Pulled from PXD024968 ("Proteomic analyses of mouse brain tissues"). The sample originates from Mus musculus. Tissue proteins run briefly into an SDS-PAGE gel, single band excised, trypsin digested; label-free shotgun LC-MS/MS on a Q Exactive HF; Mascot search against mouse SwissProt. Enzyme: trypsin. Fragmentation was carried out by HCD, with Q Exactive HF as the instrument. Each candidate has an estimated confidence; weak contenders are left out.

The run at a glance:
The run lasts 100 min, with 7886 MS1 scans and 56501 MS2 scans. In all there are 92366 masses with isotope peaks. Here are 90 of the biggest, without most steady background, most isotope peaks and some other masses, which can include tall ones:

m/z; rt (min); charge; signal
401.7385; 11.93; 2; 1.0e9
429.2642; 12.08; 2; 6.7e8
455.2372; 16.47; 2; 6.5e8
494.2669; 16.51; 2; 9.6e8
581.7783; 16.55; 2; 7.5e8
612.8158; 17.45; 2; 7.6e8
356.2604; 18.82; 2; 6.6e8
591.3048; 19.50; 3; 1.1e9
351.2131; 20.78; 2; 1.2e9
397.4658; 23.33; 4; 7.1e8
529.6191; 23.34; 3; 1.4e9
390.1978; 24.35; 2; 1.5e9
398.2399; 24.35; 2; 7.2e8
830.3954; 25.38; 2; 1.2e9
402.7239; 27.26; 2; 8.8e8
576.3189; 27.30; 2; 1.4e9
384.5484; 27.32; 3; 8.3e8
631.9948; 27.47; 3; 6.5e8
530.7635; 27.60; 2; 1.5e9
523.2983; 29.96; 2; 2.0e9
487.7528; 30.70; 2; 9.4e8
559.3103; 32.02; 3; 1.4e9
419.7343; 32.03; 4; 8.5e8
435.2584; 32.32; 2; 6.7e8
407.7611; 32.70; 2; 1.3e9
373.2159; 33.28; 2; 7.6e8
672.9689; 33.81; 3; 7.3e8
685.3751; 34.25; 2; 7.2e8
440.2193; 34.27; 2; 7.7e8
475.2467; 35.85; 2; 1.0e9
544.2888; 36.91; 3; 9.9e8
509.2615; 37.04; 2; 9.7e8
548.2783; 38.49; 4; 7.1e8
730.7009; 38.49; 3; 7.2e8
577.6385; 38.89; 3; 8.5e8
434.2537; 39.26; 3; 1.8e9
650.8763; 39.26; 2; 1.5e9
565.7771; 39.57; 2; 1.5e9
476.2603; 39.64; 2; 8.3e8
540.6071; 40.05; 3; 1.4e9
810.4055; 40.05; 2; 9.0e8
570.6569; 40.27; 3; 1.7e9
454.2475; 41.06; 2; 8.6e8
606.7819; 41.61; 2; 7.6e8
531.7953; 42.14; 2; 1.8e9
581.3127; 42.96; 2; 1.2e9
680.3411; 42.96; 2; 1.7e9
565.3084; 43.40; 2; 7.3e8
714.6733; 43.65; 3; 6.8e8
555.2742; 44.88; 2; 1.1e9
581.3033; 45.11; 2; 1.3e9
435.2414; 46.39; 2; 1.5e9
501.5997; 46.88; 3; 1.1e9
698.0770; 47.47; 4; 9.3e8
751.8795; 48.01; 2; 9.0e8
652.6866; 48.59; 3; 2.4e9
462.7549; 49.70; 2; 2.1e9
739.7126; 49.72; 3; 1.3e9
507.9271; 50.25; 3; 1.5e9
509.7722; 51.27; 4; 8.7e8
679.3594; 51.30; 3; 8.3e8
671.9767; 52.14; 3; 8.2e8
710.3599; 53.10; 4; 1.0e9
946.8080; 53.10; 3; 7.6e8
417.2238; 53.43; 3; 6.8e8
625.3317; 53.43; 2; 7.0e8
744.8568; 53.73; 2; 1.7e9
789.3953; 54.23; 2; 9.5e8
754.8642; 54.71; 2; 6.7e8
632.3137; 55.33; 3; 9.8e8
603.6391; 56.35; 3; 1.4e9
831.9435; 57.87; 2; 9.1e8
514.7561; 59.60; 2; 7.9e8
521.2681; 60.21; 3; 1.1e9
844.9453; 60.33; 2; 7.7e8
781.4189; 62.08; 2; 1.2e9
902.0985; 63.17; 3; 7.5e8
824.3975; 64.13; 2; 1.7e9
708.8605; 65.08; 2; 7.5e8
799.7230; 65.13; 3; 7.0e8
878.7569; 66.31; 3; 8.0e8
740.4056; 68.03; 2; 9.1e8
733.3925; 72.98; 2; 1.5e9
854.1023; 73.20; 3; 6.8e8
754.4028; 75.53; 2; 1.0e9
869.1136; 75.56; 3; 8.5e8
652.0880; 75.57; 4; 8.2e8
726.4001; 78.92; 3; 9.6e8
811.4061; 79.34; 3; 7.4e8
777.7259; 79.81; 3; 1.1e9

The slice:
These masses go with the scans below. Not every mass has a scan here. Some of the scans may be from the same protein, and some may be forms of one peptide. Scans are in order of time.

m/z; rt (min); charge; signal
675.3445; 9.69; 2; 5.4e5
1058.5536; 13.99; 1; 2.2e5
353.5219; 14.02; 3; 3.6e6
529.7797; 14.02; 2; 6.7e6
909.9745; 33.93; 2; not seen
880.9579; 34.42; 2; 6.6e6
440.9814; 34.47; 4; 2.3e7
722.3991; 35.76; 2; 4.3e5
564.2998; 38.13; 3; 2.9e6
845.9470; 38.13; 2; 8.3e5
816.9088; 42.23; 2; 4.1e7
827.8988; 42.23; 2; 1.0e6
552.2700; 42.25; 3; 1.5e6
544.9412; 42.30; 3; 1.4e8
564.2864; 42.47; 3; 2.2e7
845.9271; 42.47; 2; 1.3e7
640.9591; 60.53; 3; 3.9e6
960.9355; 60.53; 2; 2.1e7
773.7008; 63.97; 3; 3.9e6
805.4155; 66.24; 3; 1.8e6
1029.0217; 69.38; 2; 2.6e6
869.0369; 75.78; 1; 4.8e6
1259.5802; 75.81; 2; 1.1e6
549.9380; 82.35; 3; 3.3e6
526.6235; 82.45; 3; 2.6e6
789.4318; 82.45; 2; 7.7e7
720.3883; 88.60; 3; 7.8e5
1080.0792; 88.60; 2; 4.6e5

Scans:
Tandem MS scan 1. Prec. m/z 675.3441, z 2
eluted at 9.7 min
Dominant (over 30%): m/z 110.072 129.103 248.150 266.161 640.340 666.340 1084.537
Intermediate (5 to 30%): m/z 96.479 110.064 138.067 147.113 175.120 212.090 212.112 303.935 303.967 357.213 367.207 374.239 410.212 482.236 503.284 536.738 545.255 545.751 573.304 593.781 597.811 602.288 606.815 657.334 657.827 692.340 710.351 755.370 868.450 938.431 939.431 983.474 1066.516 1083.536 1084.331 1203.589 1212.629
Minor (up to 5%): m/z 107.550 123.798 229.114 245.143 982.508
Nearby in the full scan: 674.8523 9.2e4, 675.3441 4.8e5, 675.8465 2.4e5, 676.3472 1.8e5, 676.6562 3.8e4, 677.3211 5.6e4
Identified fragments: -
Assignment: unidentified
Several fragments fit a peptide of similar m/z: HKTDLNHENLK (2+), giving y1 147.113, b2 266.161, b3 367.207, y3 374.239, b4 482.236, y4 503.284, y5 640.340, y9 1083.536

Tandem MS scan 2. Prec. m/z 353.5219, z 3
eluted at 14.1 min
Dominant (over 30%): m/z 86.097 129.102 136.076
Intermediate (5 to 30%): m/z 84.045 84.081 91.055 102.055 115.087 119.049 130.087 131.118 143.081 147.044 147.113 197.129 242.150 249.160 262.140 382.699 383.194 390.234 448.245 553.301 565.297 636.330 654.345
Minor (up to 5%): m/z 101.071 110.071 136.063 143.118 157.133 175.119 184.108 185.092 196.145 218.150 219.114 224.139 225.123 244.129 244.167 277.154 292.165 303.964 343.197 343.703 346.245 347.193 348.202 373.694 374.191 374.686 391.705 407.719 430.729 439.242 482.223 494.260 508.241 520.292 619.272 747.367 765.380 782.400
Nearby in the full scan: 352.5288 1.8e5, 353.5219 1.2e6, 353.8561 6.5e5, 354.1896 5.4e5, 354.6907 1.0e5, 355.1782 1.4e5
Identified fragments:
84.045,immonium Q-NH3
84.081,immonium K-NH3
86.097,immonium L/I
101.071,immonium Q
129.102,y1-H2O
130.087,y1-NH3
136.076,immonium Y
147.113,y1
242.150,internal LQ
244.129,y2-H2O
249.160,a2
262.140,y2
277.154,b2
292.165,internal YK
343.197,internal LQT
382.699,y6-H2O^2
383.194,y6-NH3^2
390.234,y3
391.705,y6^2
439.242,y7-H2O^2
448.245,y7^2
508.241,internal TYKD
553.301,y4
636.330,y5-H2O
654.345,y5
765.380,y6-NH3
782.400,y6
Assignment: YLQTYKDK
Confidence in the match: 99%
From: Sarcalumenin (Srl, Q7TQ48)

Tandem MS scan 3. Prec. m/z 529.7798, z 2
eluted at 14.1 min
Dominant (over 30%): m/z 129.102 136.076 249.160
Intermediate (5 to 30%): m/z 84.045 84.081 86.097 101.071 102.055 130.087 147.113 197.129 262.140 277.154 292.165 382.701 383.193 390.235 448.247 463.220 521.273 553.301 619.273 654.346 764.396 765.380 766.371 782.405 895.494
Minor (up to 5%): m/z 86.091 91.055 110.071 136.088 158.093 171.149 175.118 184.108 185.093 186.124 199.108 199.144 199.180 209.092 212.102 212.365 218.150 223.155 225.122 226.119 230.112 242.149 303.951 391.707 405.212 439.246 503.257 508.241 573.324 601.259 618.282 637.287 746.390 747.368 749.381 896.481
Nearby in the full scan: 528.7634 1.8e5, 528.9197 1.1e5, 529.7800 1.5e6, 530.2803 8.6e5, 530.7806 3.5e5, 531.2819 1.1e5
Same neutral mass as scan 2, in a different charge state and at about the same time. Recurring here: scan 2's y1, y2, y3, y4, y5, y6, y6^2 and y7^2.
Identified fragments:
84.045,immonium Q-NH3
84.081,immonium K-NH3
86.097,immonium L/I
101.071,immonium Q
129.102,y1-H2O
130.087,y1-NH3
136.076,immonium Y
147.113,y1
212.102,internal QT-H2O
230.112,internal QT
242.149,internal LQ
249.160,a2
262.140,y2
277.154,b2
292.165,internal YK
382.701,y6-H2O^2
383.193,y6-NH3^2
390.235,y3
391.707,y6^2
405.212,b3
439.246,y7-H2O^2
448.247,y7^2
508.241,internal TYKD
521.273,parent-NH3^2
553.301,y4
654.346,y5
764.396,y6-H2O
765.380,y6-NH3
782.405,y6
895.494,y7
Assignment: YLQTYKDK
Confidence in the match: 99%
From: Sarcalumenin (Srl, Q7TQ48)

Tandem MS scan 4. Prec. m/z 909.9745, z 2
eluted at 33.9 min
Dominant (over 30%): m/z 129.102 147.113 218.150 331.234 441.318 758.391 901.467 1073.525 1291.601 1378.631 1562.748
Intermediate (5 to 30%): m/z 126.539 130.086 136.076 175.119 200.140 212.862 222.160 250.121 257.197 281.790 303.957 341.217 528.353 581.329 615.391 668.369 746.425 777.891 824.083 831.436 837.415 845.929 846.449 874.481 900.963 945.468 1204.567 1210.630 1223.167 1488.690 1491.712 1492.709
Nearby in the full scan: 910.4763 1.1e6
Identified fragments:
129.102,y1-H2O
130.086,y1-NH3
136.076,immonium Y
147.113,y1
200.140,y2-H2O
218.150,y2
257.197,b2
331.234,y3
441.318,b4
528.353,b5
581.329,y5
615.391,b6
668.369,y6
746.425,b7
831.436,y7
837.415,y16-NH3^2
845.929,y16^2
874.481,b9
900.963,parent-H2O^2
901.467,parent-NH3^2
945.468,y8
1073.525,y10
1204.567,y11
1291.601,y12
1378.631,y13
1491.712,y14
1492.709,y14 13C
1562.748,y15
Assignment: KKALSSMGANYSSYLAK
Confidence in the match: 99%
From: Troponin T, fast skeletal muscle (Tnnt3, Q9QZ47)

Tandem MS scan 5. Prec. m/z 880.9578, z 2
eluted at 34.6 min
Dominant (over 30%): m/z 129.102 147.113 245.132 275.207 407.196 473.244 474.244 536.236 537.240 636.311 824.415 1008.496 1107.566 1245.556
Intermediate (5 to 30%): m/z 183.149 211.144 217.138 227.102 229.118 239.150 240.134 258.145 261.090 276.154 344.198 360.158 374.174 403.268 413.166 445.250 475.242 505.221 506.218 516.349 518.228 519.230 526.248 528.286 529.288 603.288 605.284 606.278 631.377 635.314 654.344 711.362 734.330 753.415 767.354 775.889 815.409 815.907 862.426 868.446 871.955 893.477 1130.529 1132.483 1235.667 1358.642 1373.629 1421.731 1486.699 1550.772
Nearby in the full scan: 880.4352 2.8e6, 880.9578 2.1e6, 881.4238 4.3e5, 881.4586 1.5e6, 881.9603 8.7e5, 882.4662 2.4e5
Identified fragments:
129.102,y1-H2O
147.113,y1
183.149,a2
211.144,b2
227.102,internal PE
229.118,internal DI
240.134,internal EK-H2O
258.145,internal EK
275.207,y2
403.268,y3
413.166,internal PEGE
516.349,y4
526.248,b5
631.377,y5
654.344,b6
711.362,y12^2
753.415,b7
775.889,y13^2
815.409,y14-H2O^2
815.907,y14-NH3^2
824.415,y14^2
868.446,b8
871.955,parent-H2O^2
893.477,y7
1008.496,y8
1107.566,y9
1130.529,b10
1235.667,y10
1245.556,b11
1358.642,b12
1421.731,y12
1486.699,b13
1550.772,y13
Assignment: IPEGEKVDFDDIQKK
Confidence in the match: 99%
From: Troponin T, fast skeletal muscle (Tnnt3, Q9QZ47)

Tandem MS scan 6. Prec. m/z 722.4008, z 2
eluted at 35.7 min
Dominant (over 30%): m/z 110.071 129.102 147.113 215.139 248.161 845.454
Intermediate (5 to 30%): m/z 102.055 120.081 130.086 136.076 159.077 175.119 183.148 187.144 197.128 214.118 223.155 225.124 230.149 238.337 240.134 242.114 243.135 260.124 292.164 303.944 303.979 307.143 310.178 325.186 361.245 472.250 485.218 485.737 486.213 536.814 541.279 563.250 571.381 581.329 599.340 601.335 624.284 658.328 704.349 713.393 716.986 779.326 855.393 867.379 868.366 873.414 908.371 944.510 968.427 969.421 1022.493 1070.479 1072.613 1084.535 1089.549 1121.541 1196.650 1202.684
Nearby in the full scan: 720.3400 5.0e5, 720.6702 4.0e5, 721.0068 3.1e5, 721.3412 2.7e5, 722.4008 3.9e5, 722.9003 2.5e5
Identified fragments:
102.055,a1
129.102,y1-H2O
130.086,y1-NH3
147.113,y1
215.139,a2
225.124,b2-H2O
230.149,y2-H2O
243.135,b2
248.161,y2
325.186,internal NPI
361.245,y3
485.218,internal C[Carbamidomethyl]NPI
485.737,b8^2
536.814,y9^2
571.381,y5
581.329,b5-H2O
599.340,b5
601.335,y10^2
713.393,parent-H2O^2
845.454,y7
873.414,b7
1072.613,y9
Assignment: ELEKVC[Carbamidomethyl]NPIITK
Confidence in the match: 99%
From: Heat shock cognate 71 kDa protein (Hspa8, P63017)

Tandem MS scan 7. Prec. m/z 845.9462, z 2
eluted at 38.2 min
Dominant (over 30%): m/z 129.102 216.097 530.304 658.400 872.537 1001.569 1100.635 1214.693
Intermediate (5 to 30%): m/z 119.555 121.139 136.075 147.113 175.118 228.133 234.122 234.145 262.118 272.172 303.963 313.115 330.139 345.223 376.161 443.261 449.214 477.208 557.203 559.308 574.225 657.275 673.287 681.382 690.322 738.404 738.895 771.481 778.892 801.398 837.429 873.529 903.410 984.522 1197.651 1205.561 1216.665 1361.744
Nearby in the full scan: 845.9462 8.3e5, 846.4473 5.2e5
Identified fragments:
175.118,y1
216.097,b2
234.122,internal NF-CO
262.118,internal NF
313.115,b3-NH3
330.139,b3
345.223,y3
376.161,internal NNF
449.214,a4
477.208,b4
530.304,y5
574.225,b5-NH3
658.400,y6
673.287,b6-NH3
681.382,y12^2
690.322,b6
738.404,y13^2
771.481,y7
837.429,parent-NH3^2
872.537,y8
1001.569,y9
1100.635,y10
1197.651,y11-NH3
1214.693,y11
1361.744,y12
Assignment: TNNFNVETLKGQAVR
Confidence in the match: 99%
From: Glycogen [starch] synthase, muscle (Gys1, Q9Z1E4) (or a close relative)

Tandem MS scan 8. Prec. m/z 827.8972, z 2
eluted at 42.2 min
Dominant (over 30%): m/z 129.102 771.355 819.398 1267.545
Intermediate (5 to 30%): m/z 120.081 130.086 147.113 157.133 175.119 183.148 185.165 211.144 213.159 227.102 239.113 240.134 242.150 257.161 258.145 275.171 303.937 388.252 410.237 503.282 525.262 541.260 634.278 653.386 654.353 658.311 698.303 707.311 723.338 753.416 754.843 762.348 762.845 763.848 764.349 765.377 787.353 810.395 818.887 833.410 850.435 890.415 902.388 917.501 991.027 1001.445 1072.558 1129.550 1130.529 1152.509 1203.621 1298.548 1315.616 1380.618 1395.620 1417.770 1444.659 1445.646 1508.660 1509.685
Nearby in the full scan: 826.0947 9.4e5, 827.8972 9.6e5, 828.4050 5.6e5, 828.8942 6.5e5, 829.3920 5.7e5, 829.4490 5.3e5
Against scan 5, the neutral mass is about 106.12 Da lighter. Shared peaks include scan 5's b2, b6, b7 and y1. Moved by the same mass, divided by the ion's charge: scan 5's y8 to 902.388 (y7 here), y9 to 1001.445 (y8 here), y10 to 1129.550 (y9 here), y12 to 1315.616 (y11 here), y12^2 to 658.311 (y11^2 here).
Identified fragments:
120.081,immonium F
129.102,y1-H2O
130.086,y1-NH3
147.113,y1
183.148,a2
211.144,b2
227.102,internal PE
242.150,internal IQ
257.161,y2-H2O
258.145,y2-NH3
275.171,y2
388.252,y3
503.282,y4
541.260,internal PEGEK
634.278,b11^2
654.353,b6
658.311,y11^2
753.416,b7
754.843,b13^2
762.348,y13-H2O^2
762.845,y13-NH3^2
765.377,y6
771.355,y13^2
818.887,parent-H2O^2
819.398,parent-NH3^2
890.415,b8
902.388,y7
1001.445,y8
1129.550,y9
1152.509,b10
1267.545,b11
1315.616,y11
1380.618,b12
1444.659,y12
Assignment: IPEGEKVDFDDIQK plus a sodium ion in place of a proton (+21.982 Da), site not determined
Confidence in the match: 90%
From: Troponin T, fast skeletal muscle (Tnnt3, Q9QZ47)

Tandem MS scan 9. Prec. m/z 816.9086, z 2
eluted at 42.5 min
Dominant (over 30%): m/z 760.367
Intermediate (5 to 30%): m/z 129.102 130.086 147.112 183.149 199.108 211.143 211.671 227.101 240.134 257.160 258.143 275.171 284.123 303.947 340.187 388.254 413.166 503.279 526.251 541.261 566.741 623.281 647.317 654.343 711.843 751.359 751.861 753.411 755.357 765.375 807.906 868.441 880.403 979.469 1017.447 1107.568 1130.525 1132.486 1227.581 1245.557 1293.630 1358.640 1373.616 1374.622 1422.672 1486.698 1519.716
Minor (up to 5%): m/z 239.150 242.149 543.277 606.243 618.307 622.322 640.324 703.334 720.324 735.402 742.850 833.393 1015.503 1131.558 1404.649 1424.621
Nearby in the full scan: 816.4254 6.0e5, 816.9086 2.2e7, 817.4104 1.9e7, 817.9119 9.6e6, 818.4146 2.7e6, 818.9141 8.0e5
Relative to scan 8, the neutral mass is about 21.98 Da lighter. Recurring here: scan 8's b2, b6, b7, y1, y2, y3, y4 and y6. Moved by the same mass, divided by the ion's charge: scan 8's b8 to 868.441, b10 to 1130.525, b11 to 1245.557, b11^2 to 623.281, b12 to 1358.640.
Identified fragments:
129.102,y1-H2O
130.086,y1-NH3
147.112,y1
183.149,a2
199.108,internal PE-CO
211.143,b2
227.101,internal PE
242.149,internal IQ
257.160,y2-H2O
258.143,y2-NH3
275.171,y2
284.123,internal PEG
340.187,b3
388.254,y3
413.166,internal PEGE
503.279,y4
526.251,b5
541.261,internal PEGEK
618.307,y5
623.281,b11^2
640.324,internal PEGEKV
647.317,y11^2
654.343,b6
703.334,y12-NH3^2
711.843,y12^2
735.402,b7-H2O
751.359,y13-H2O^2
751.861,y13-NH3^2
753.411,b7
760.367,y13^2
765.375,y6
807.906,parent-H2O^2
868.441,b8
880.403,y7
979.469,y8
1015.503,b9
1107.568,y9
1130.525,b10
1245.557,b11
1293.630,y11
1358.640,b12
1404.649,y12-H2O
1422.672,y12
1486.698,b13
1519.716,y13
Assignment: IPEGEKVDFDDIQK
Confidence in the match: 99%
From: Troponin T, fast skeletal muscle (Tnnt3, Q9QZ47)

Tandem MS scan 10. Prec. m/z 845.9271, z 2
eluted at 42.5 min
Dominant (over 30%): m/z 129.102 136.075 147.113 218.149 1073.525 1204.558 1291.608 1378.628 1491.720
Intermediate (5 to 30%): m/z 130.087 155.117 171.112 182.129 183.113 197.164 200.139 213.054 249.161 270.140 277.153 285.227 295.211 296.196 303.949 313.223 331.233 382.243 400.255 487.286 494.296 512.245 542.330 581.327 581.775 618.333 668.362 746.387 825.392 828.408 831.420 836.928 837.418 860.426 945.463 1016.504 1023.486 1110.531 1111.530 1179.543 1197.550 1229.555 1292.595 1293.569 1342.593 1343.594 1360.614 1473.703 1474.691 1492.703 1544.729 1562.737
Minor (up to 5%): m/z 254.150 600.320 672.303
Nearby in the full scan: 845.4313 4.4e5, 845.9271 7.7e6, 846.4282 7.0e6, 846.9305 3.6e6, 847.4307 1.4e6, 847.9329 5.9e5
Against scan 4, this peptide measures about 128.09 Da lighter. Recurring here: that scan's y7, y8, y10, y11, y12, y13, y14 and y15. Shifted by that mass: scan 4's b4 to 313.223 (b3 here), b5 to 400.255 (b4 here), b6 to 487.286 (b5 here), b7 to 618.333 (b6 here), b9 to 746.387 (b8 here).
Identified fragments:
129.102,y1-H2O
130.087,y1-NH3
136.075,immonium Y
147.113,y1
182.129,b2-H2O
183.113,b2-NH3
200.139,b2
218.149,y2
249.161,internal YL-CO
277.153,internal YL
285.227,a3
295.211,b3-H2O
296.196,b3-NH3
313.223,b3
331.233,y3
382.243,b4-H2O
400.255,b4
487.286,b5
494.296,y4
512.245,b10^2
581.327,y5
600.320,b6-H2O
618.333,b6
668.362,y6
672.303,b13-NH3^2
746.387,b8
831.420,y7
836.928,parent-H2O^2
837.418,parent-NH3^2
860.426,b9
945.463,y8
1016.504,y9
1023.486,b10
1073.525,y10
1110.531,b11
1111.530,b11 13C
1179.543,b12-H2O
1197.550,b12
1204.558,y11
1291.608,y12
1342.593,b13-H2O
1343.594,b13-NH3
1360.614,b13
1378.628,y13
1473.703,b14
1474.691,y14-NH3
1491.720,y14
1544.729,b15
1562.737,y15
Assignment: KALSSMGANYSSYLAK
Confidence in the match: 99%
From: Troponin T, fast skeletal muscle (Tnnt3, Q9QZ47)

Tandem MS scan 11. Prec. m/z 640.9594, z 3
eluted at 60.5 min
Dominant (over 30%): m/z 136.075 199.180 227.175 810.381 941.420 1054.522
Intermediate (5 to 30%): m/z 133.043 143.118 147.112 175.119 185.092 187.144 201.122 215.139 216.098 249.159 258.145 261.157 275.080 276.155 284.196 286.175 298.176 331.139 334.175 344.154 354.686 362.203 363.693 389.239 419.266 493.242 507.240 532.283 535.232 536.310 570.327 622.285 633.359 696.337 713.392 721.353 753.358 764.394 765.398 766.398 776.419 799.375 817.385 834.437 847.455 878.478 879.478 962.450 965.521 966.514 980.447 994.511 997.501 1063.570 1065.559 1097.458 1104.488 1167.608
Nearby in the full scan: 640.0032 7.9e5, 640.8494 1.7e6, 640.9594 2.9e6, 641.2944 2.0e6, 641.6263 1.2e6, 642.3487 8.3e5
Identified fragments:
133.043,immonium C(cam)
136.075,immonium Y
147.112,y1
199.180,a2
201.122,internal LS
216.098,internal SQ
227.175,b2
258.145,y2-H2O
261.157,internal FL
275.080,internal GGC[Carbamidomethyl]
276.155,y2
344.154,internal SQQ
389.239,y3
536.310,y4
570.327,b5
696.337,y5
753.358,y6
799.375,b7-H2O
810.381,y7
817.385,b7
941.420,y8
980.447,b8
1104.488,y9
Assignment: LLSQQC[Carbamidomethyl]SYMGGC[Carbamidomethyl]FLEK
Confidence in the match: 99%
From: Sarcalumenin (Srl, Q7TQ48)
Likely interfering peptide: ILGYIVEMQSK (2+), giving b3 284.196, y3 362.203, y4 493.242, y5 622.285, y6 721.353, y7 834.437, y8 997.501, y9 1054.522, y10 1167.608

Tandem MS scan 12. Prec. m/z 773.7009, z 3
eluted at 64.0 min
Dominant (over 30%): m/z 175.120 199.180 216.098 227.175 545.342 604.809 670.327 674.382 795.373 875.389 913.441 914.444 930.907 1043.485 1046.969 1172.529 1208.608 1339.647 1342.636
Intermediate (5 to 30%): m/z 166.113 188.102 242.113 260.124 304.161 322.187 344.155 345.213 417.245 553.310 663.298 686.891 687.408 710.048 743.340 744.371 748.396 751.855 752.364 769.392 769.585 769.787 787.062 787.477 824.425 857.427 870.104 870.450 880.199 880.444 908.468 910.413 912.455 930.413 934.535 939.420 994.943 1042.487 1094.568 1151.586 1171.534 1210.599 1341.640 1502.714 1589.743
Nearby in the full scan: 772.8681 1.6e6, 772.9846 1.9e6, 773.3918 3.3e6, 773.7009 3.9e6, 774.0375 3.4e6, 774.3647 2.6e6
Compared with scan 11, this peptide measures about 398.22 Da heavier. The peaks in common include that scan's b2. Moved by the same mass: scan 11's y1 to 545.342 (y4 here), y2 to 674.382 (y5 here), y4 to 934.535 (y7 here), y5 to 1094.568 (y8 here), y6 to 1151.586 (y9 here).
Identified fragments:
175.120,y1
188.102,internal SQ-CO
199.180,a2
216.098,internal SQ
227.175,b2
304.161,y2
344.155,internal SQQ
417.245,y3
545.342,y4
604.809,y10^2
670.327,y11^2
674.382,y5
743.340,y12-NH3^2
751.855,y12^2
795.373,y13^2
875.389,y14^2
930.413,y15-H2O^2
930.907,y15-NH3^2
934.535,y7
939.420,y15^2
994.943,y16-NH3^2
1046.969,y17^2
1094.568,y8
1151.586,y9
1208.608,y10
1339.647,y11
1502.714,y12
1589.743,y13
Assignment: LLSQQC[Carbamidomethyl]SYMGGC[Carbamidomethyl]FLEKIER
Confidence in the match: 99%
From: Sarcalumenin (Srl, Q7TQ48)

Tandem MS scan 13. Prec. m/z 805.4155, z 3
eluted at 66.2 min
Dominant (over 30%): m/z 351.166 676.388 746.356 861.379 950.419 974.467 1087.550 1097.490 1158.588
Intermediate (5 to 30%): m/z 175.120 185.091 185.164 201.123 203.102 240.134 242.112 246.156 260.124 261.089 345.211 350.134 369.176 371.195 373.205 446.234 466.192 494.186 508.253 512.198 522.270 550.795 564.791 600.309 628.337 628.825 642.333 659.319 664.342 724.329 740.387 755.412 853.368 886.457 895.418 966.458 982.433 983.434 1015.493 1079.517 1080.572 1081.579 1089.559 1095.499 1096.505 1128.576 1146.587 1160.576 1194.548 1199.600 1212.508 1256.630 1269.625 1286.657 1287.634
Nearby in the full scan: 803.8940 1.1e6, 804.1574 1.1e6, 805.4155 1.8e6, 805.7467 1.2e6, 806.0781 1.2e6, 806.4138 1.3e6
Identified fragments:
175.120,y1
246.156,y2
261.089,internal ME
371.195,internal ELQ
508.253,b8^2
522.270,y4
564.791,b9^2
628.825,b10^2
642.333,b5
659.319,y5
664.342,b11^2
746.356,y6
755.412,b6
861.379,y7
886.457,b7
974.467,y8
1015.493,b8
1087.550,y9
1128.576,b9
1158.588,y10
1256.630,b10
1269.625,y11-NH3
1286.657,y11
Assignment: RQNKDLMELQALIDSHFEAR
Confidence in the match: 99%
From: Troponin T, fast skeletal muscle (Tnnt3, Q9QZ47)

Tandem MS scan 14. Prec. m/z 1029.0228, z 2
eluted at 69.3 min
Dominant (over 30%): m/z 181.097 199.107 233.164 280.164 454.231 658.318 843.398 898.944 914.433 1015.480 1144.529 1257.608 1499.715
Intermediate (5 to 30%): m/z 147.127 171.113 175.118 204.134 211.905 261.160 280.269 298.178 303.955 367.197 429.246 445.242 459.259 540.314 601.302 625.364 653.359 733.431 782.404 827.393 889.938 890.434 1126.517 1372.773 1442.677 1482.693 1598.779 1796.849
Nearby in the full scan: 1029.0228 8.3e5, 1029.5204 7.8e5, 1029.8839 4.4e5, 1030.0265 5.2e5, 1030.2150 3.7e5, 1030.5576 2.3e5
Identified fragments:
171.113,internal PT-CO
181.097,internal PT-H2O
199.107,internal PT
204.134,y2
233.164,a2
261.160,b2
280.164,internal PTV-H2O
298.178,internal PTV
367.197,y3
454.231,y4
459.259,b4
540.314,b5-H2O
601.302,y5
658.318,y6
843.398,y8
889.938,y18-H2O^2
890.434,y18-NH3^2
898.944,y18^2
914.433,y9
1015.480,y10
1126.517,y11-H2O
1144.529,y11
1257.608,y12
1442.677,y14
1482.693,y15-NH3
1499.715,y15
1598.779,y16
Assignment: FLPTVGGQLETAGQGFSYGK
Confidence in the match: 99%
From: Myozenin-1 (Myoz1, Q9JK37)

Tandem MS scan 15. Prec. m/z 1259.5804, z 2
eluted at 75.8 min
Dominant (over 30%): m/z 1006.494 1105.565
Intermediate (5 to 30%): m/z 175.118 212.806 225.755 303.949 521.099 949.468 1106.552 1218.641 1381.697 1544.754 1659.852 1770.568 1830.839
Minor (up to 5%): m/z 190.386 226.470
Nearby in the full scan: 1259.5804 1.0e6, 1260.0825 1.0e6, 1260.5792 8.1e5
Identified fragments:
175.118,y1
949.468,y8
1006.494,y9
1105.565,y10
1218.641,y11
1381.697,y12
1544.754,y13
1830.839,y16
Assignment: VTGDEWGDNYYLVGPYTEQGVR
Confidence in the match: 90%
From: Glycogen [starch] synthase, muscle (Gys1, Q9Z1E4)

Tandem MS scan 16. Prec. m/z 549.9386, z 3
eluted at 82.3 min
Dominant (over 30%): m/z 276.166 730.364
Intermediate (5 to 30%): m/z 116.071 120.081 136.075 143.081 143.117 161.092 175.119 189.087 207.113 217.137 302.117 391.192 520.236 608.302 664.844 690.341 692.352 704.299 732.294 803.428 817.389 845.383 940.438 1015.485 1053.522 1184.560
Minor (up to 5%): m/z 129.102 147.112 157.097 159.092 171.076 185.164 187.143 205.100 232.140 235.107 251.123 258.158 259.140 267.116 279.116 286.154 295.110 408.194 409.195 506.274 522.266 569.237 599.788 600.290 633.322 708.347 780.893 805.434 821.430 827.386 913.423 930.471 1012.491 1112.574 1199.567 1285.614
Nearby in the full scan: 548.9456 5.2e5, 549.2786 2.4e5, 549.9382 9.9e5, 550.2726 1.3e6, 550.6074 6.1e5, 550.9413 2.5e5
Identified fragments: -
Assignment: no reliable match

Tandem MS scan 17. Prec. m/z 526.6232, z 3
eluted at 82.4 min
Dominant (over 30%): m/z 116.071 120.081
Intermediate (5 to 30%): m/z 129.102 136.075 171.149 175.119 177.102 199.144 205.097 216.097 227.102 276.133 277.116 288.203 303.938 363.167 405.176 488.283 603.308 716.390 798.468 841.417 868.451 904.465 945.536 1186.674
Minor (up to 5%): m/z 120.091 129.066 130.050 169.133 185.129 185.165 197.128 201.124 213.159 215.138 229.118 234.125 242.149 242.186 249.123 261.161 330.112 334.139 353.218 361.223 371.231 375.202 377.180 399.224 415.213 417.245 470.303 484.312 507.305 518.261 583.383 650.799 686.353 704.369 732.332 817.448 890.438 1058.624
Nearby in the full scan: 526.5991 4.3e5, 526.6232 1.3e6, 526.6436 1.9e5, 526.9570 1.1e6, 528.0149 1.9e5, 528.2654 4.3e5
Identified fragments:
116.071,y1
120.081,immonium F
129.066,internal AG
177.102,internal GF-CO
185.129,internal LA
185.165,internal IV-CO
201.124,internal VT
205.097,internal GF
213.159,internal IV
216.097,internal TN
227.102,y2-H2O
242.149,internal LAG
242.186,b2
249.123,internal FE-CO
261.161,internal FL
276.133,internal AGF
277.116,internal FE
334.139,internal GFE
353.218,b3-H2O
363.167,internal TNF
371.231,b3
375.202,internal NFL
405.176,internal AGFE
484.312,b4
583.383,b5
798.468,b7
945.536,b8
1058.624,b9
1186.674,b11
Assignment: LKEIVTNFLAGFEP
Confidence in the match: 99%
From: ATP synthase F(1) complex subunit alpha, mitochondrial (Atp5f1a, Q03265)
Likely interfering peptide: VVESMQSTLDAEIR (3+), giving y1 175.119, b2 199.144, y2 288.203, y3 417.245, y4 488.283, y5 603.308, y6 716.390

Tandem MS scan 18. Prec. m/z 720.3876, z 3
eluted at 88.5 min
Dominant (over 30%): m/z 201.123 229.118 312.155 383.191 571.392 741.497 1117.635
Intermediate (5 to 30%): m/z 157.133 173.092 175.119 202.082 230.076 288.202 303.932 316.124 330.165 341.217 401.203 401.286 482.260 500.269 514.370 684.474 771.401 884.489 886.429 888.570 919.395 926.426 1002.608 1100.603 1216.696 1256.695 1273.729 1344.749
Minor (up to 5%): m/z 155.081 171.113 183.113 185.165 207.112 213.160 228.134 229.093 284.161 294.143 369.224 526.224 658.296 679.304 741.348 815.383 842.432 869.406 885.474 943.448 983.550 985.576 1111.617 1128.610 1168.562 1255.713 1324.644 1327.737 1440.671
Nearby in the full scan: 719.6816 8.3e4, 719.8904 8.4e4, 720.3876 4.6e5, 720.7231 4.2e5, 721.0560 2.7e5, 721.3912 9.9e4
Identified fragments:
155.081,internal TA-H2O
171.113,internal AV
173.092,internal TA
175.119,y1
201.123,a2
202.082,internal SN
228.134,internal AGV
229.093,internal NN
229.118,b2
230.076,internal DN
288.202,y2
312.155,b3-H2O
316.124,internal SNN
330.165,b3
341.217,internal GLGL
383.191,b4-H2O
401.203,b4
401.286,y3
482.260,b5-H2O
500.269,b5
514.370,y4
571.392,y5
684.474,y6
741.497,y7
815.383,b8
869.406,b9-NH3
886.429,b9
888.570,y8
926.426,b10-NH3
943.448,b10
985.576,y9-NH3
1002.608,y9
1100.603,y10-NH3
1117.635,y10
1216.696,y11
1255.713,y12-H2O
1256.695,y12-NH3
1273.729,y12
1327.737,y13-NH3
1344.749,y13
Assignment: DLTAVSNNAGVDNFGLGLLLR
Confidence in the match: 99%
From: Succinyl-CoA:3-ketoacid coenzyme A transferase 1, mitochondrial (Oxct1, Q9D0K2)

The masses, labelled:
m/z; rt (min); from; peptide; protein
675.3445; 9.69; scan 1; no label; -
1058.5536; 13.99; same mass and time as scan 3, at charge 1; YLQTYKDK; Srl
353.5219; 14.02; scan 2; YLQTYKDK; Srl
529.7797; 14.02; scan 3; YLQTYKDK; Srl
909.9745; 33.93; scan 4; KKALSSMGANYSSYLAK; Tnnt3
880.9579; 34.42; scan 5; IPEGEKVDFDDIQKK; Tnnt3
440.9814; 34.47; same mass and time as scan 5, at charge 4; IPEGEKVDFDDIQKK; Tnnt3
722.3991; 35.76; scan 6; ELEKVC[Carbamidomethyl]NPIITK; Hspa8
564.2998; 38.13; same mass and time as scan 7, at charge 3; TNNFNVETLKGQAVR; Gys1 (or a close relative)
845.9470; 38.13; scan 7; TNNFNVETLKGQAVR; Gys1 (or a close relative)
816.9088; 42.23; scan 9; IPEGEKVDFDDIQK; Tnnt3
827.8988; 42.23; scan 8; IPEGEKVDFDDIQK + a sodium ion in place of a proton (+21.982 Da) (site open); Tnnt3
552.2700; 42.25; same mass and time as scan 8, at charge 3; IPEGEKVDFDDIQK + a sodium ion in place of a proton (+21.982 Da) (site open); Tnnt3
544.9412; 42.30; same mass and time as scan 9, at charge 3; IPEGEKVDFDDIQK; Tnnt3
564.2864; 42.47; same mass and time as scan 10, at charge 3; KALSSMGANYSSYLAK; Tnnt3
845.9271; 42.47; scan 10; KALSSMGANYSSYLAK; Tnnt3
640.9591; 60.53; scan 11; LLSQQC[Carbamidomethyl]SYMGGC[Carbamidomethyl]FLEK; Srl
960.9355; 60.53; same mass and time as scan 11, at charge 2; LLSQQC[Carbamidomethyl]SYMGGC[Carbamidomethyl]FLEK; Srl
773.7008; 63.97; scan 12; LLSQQC[Carbamidomethyl]SYMGGC[Carbamidomethyl]FLEKIER; Srl
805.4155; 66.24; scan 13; RQNKDLMELQALIDSHFEAR; Tnnt3
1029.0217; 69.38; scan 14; FLPTVGGQLETAGQGFSYGK; Myoz1
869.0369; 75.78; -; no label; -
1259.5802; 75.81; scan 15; VTGDEWGDNYYLVGPYTEQGVR; Gys1
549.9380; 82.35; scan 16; no label; -
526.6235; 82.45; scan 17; LKEIVTNFLAGFEP; Atp5f1a
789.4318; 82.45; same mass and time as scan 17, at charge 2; LKEIVTNFLAGFEP; Atp5f1a
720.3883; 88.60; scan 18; DLTAVSNNAGVDNFGLGLLLR; Oxct1
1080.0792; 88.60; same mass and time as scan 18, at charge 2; DLTAVSNNAGVDNFGLGLLLR; Oxct1

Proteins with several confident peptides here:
- Scans 2, 3, 11 and 12: 3 peptides of Sarcalumenin (Srl, Q7TQ48). These scans cover residues 349-356 and 414-432 of its 472 residues.
- Scans 4, 5, 8, 9, 10 and 13: 5 peptides of Troponin T, fast skeletal muscle (Tnnt3, Q9QZ47). These scans cover residues 62-96 and 158-174 of its 272 residues.
- Scans 7 and 15: 2 peptides of Glycogen [starch] synthase, muscle (Gys1, Q9Z1E4). These scans cover residues 53-74 and 372-386 of its 738 residues. 1 of the peptides could also come from a close relative.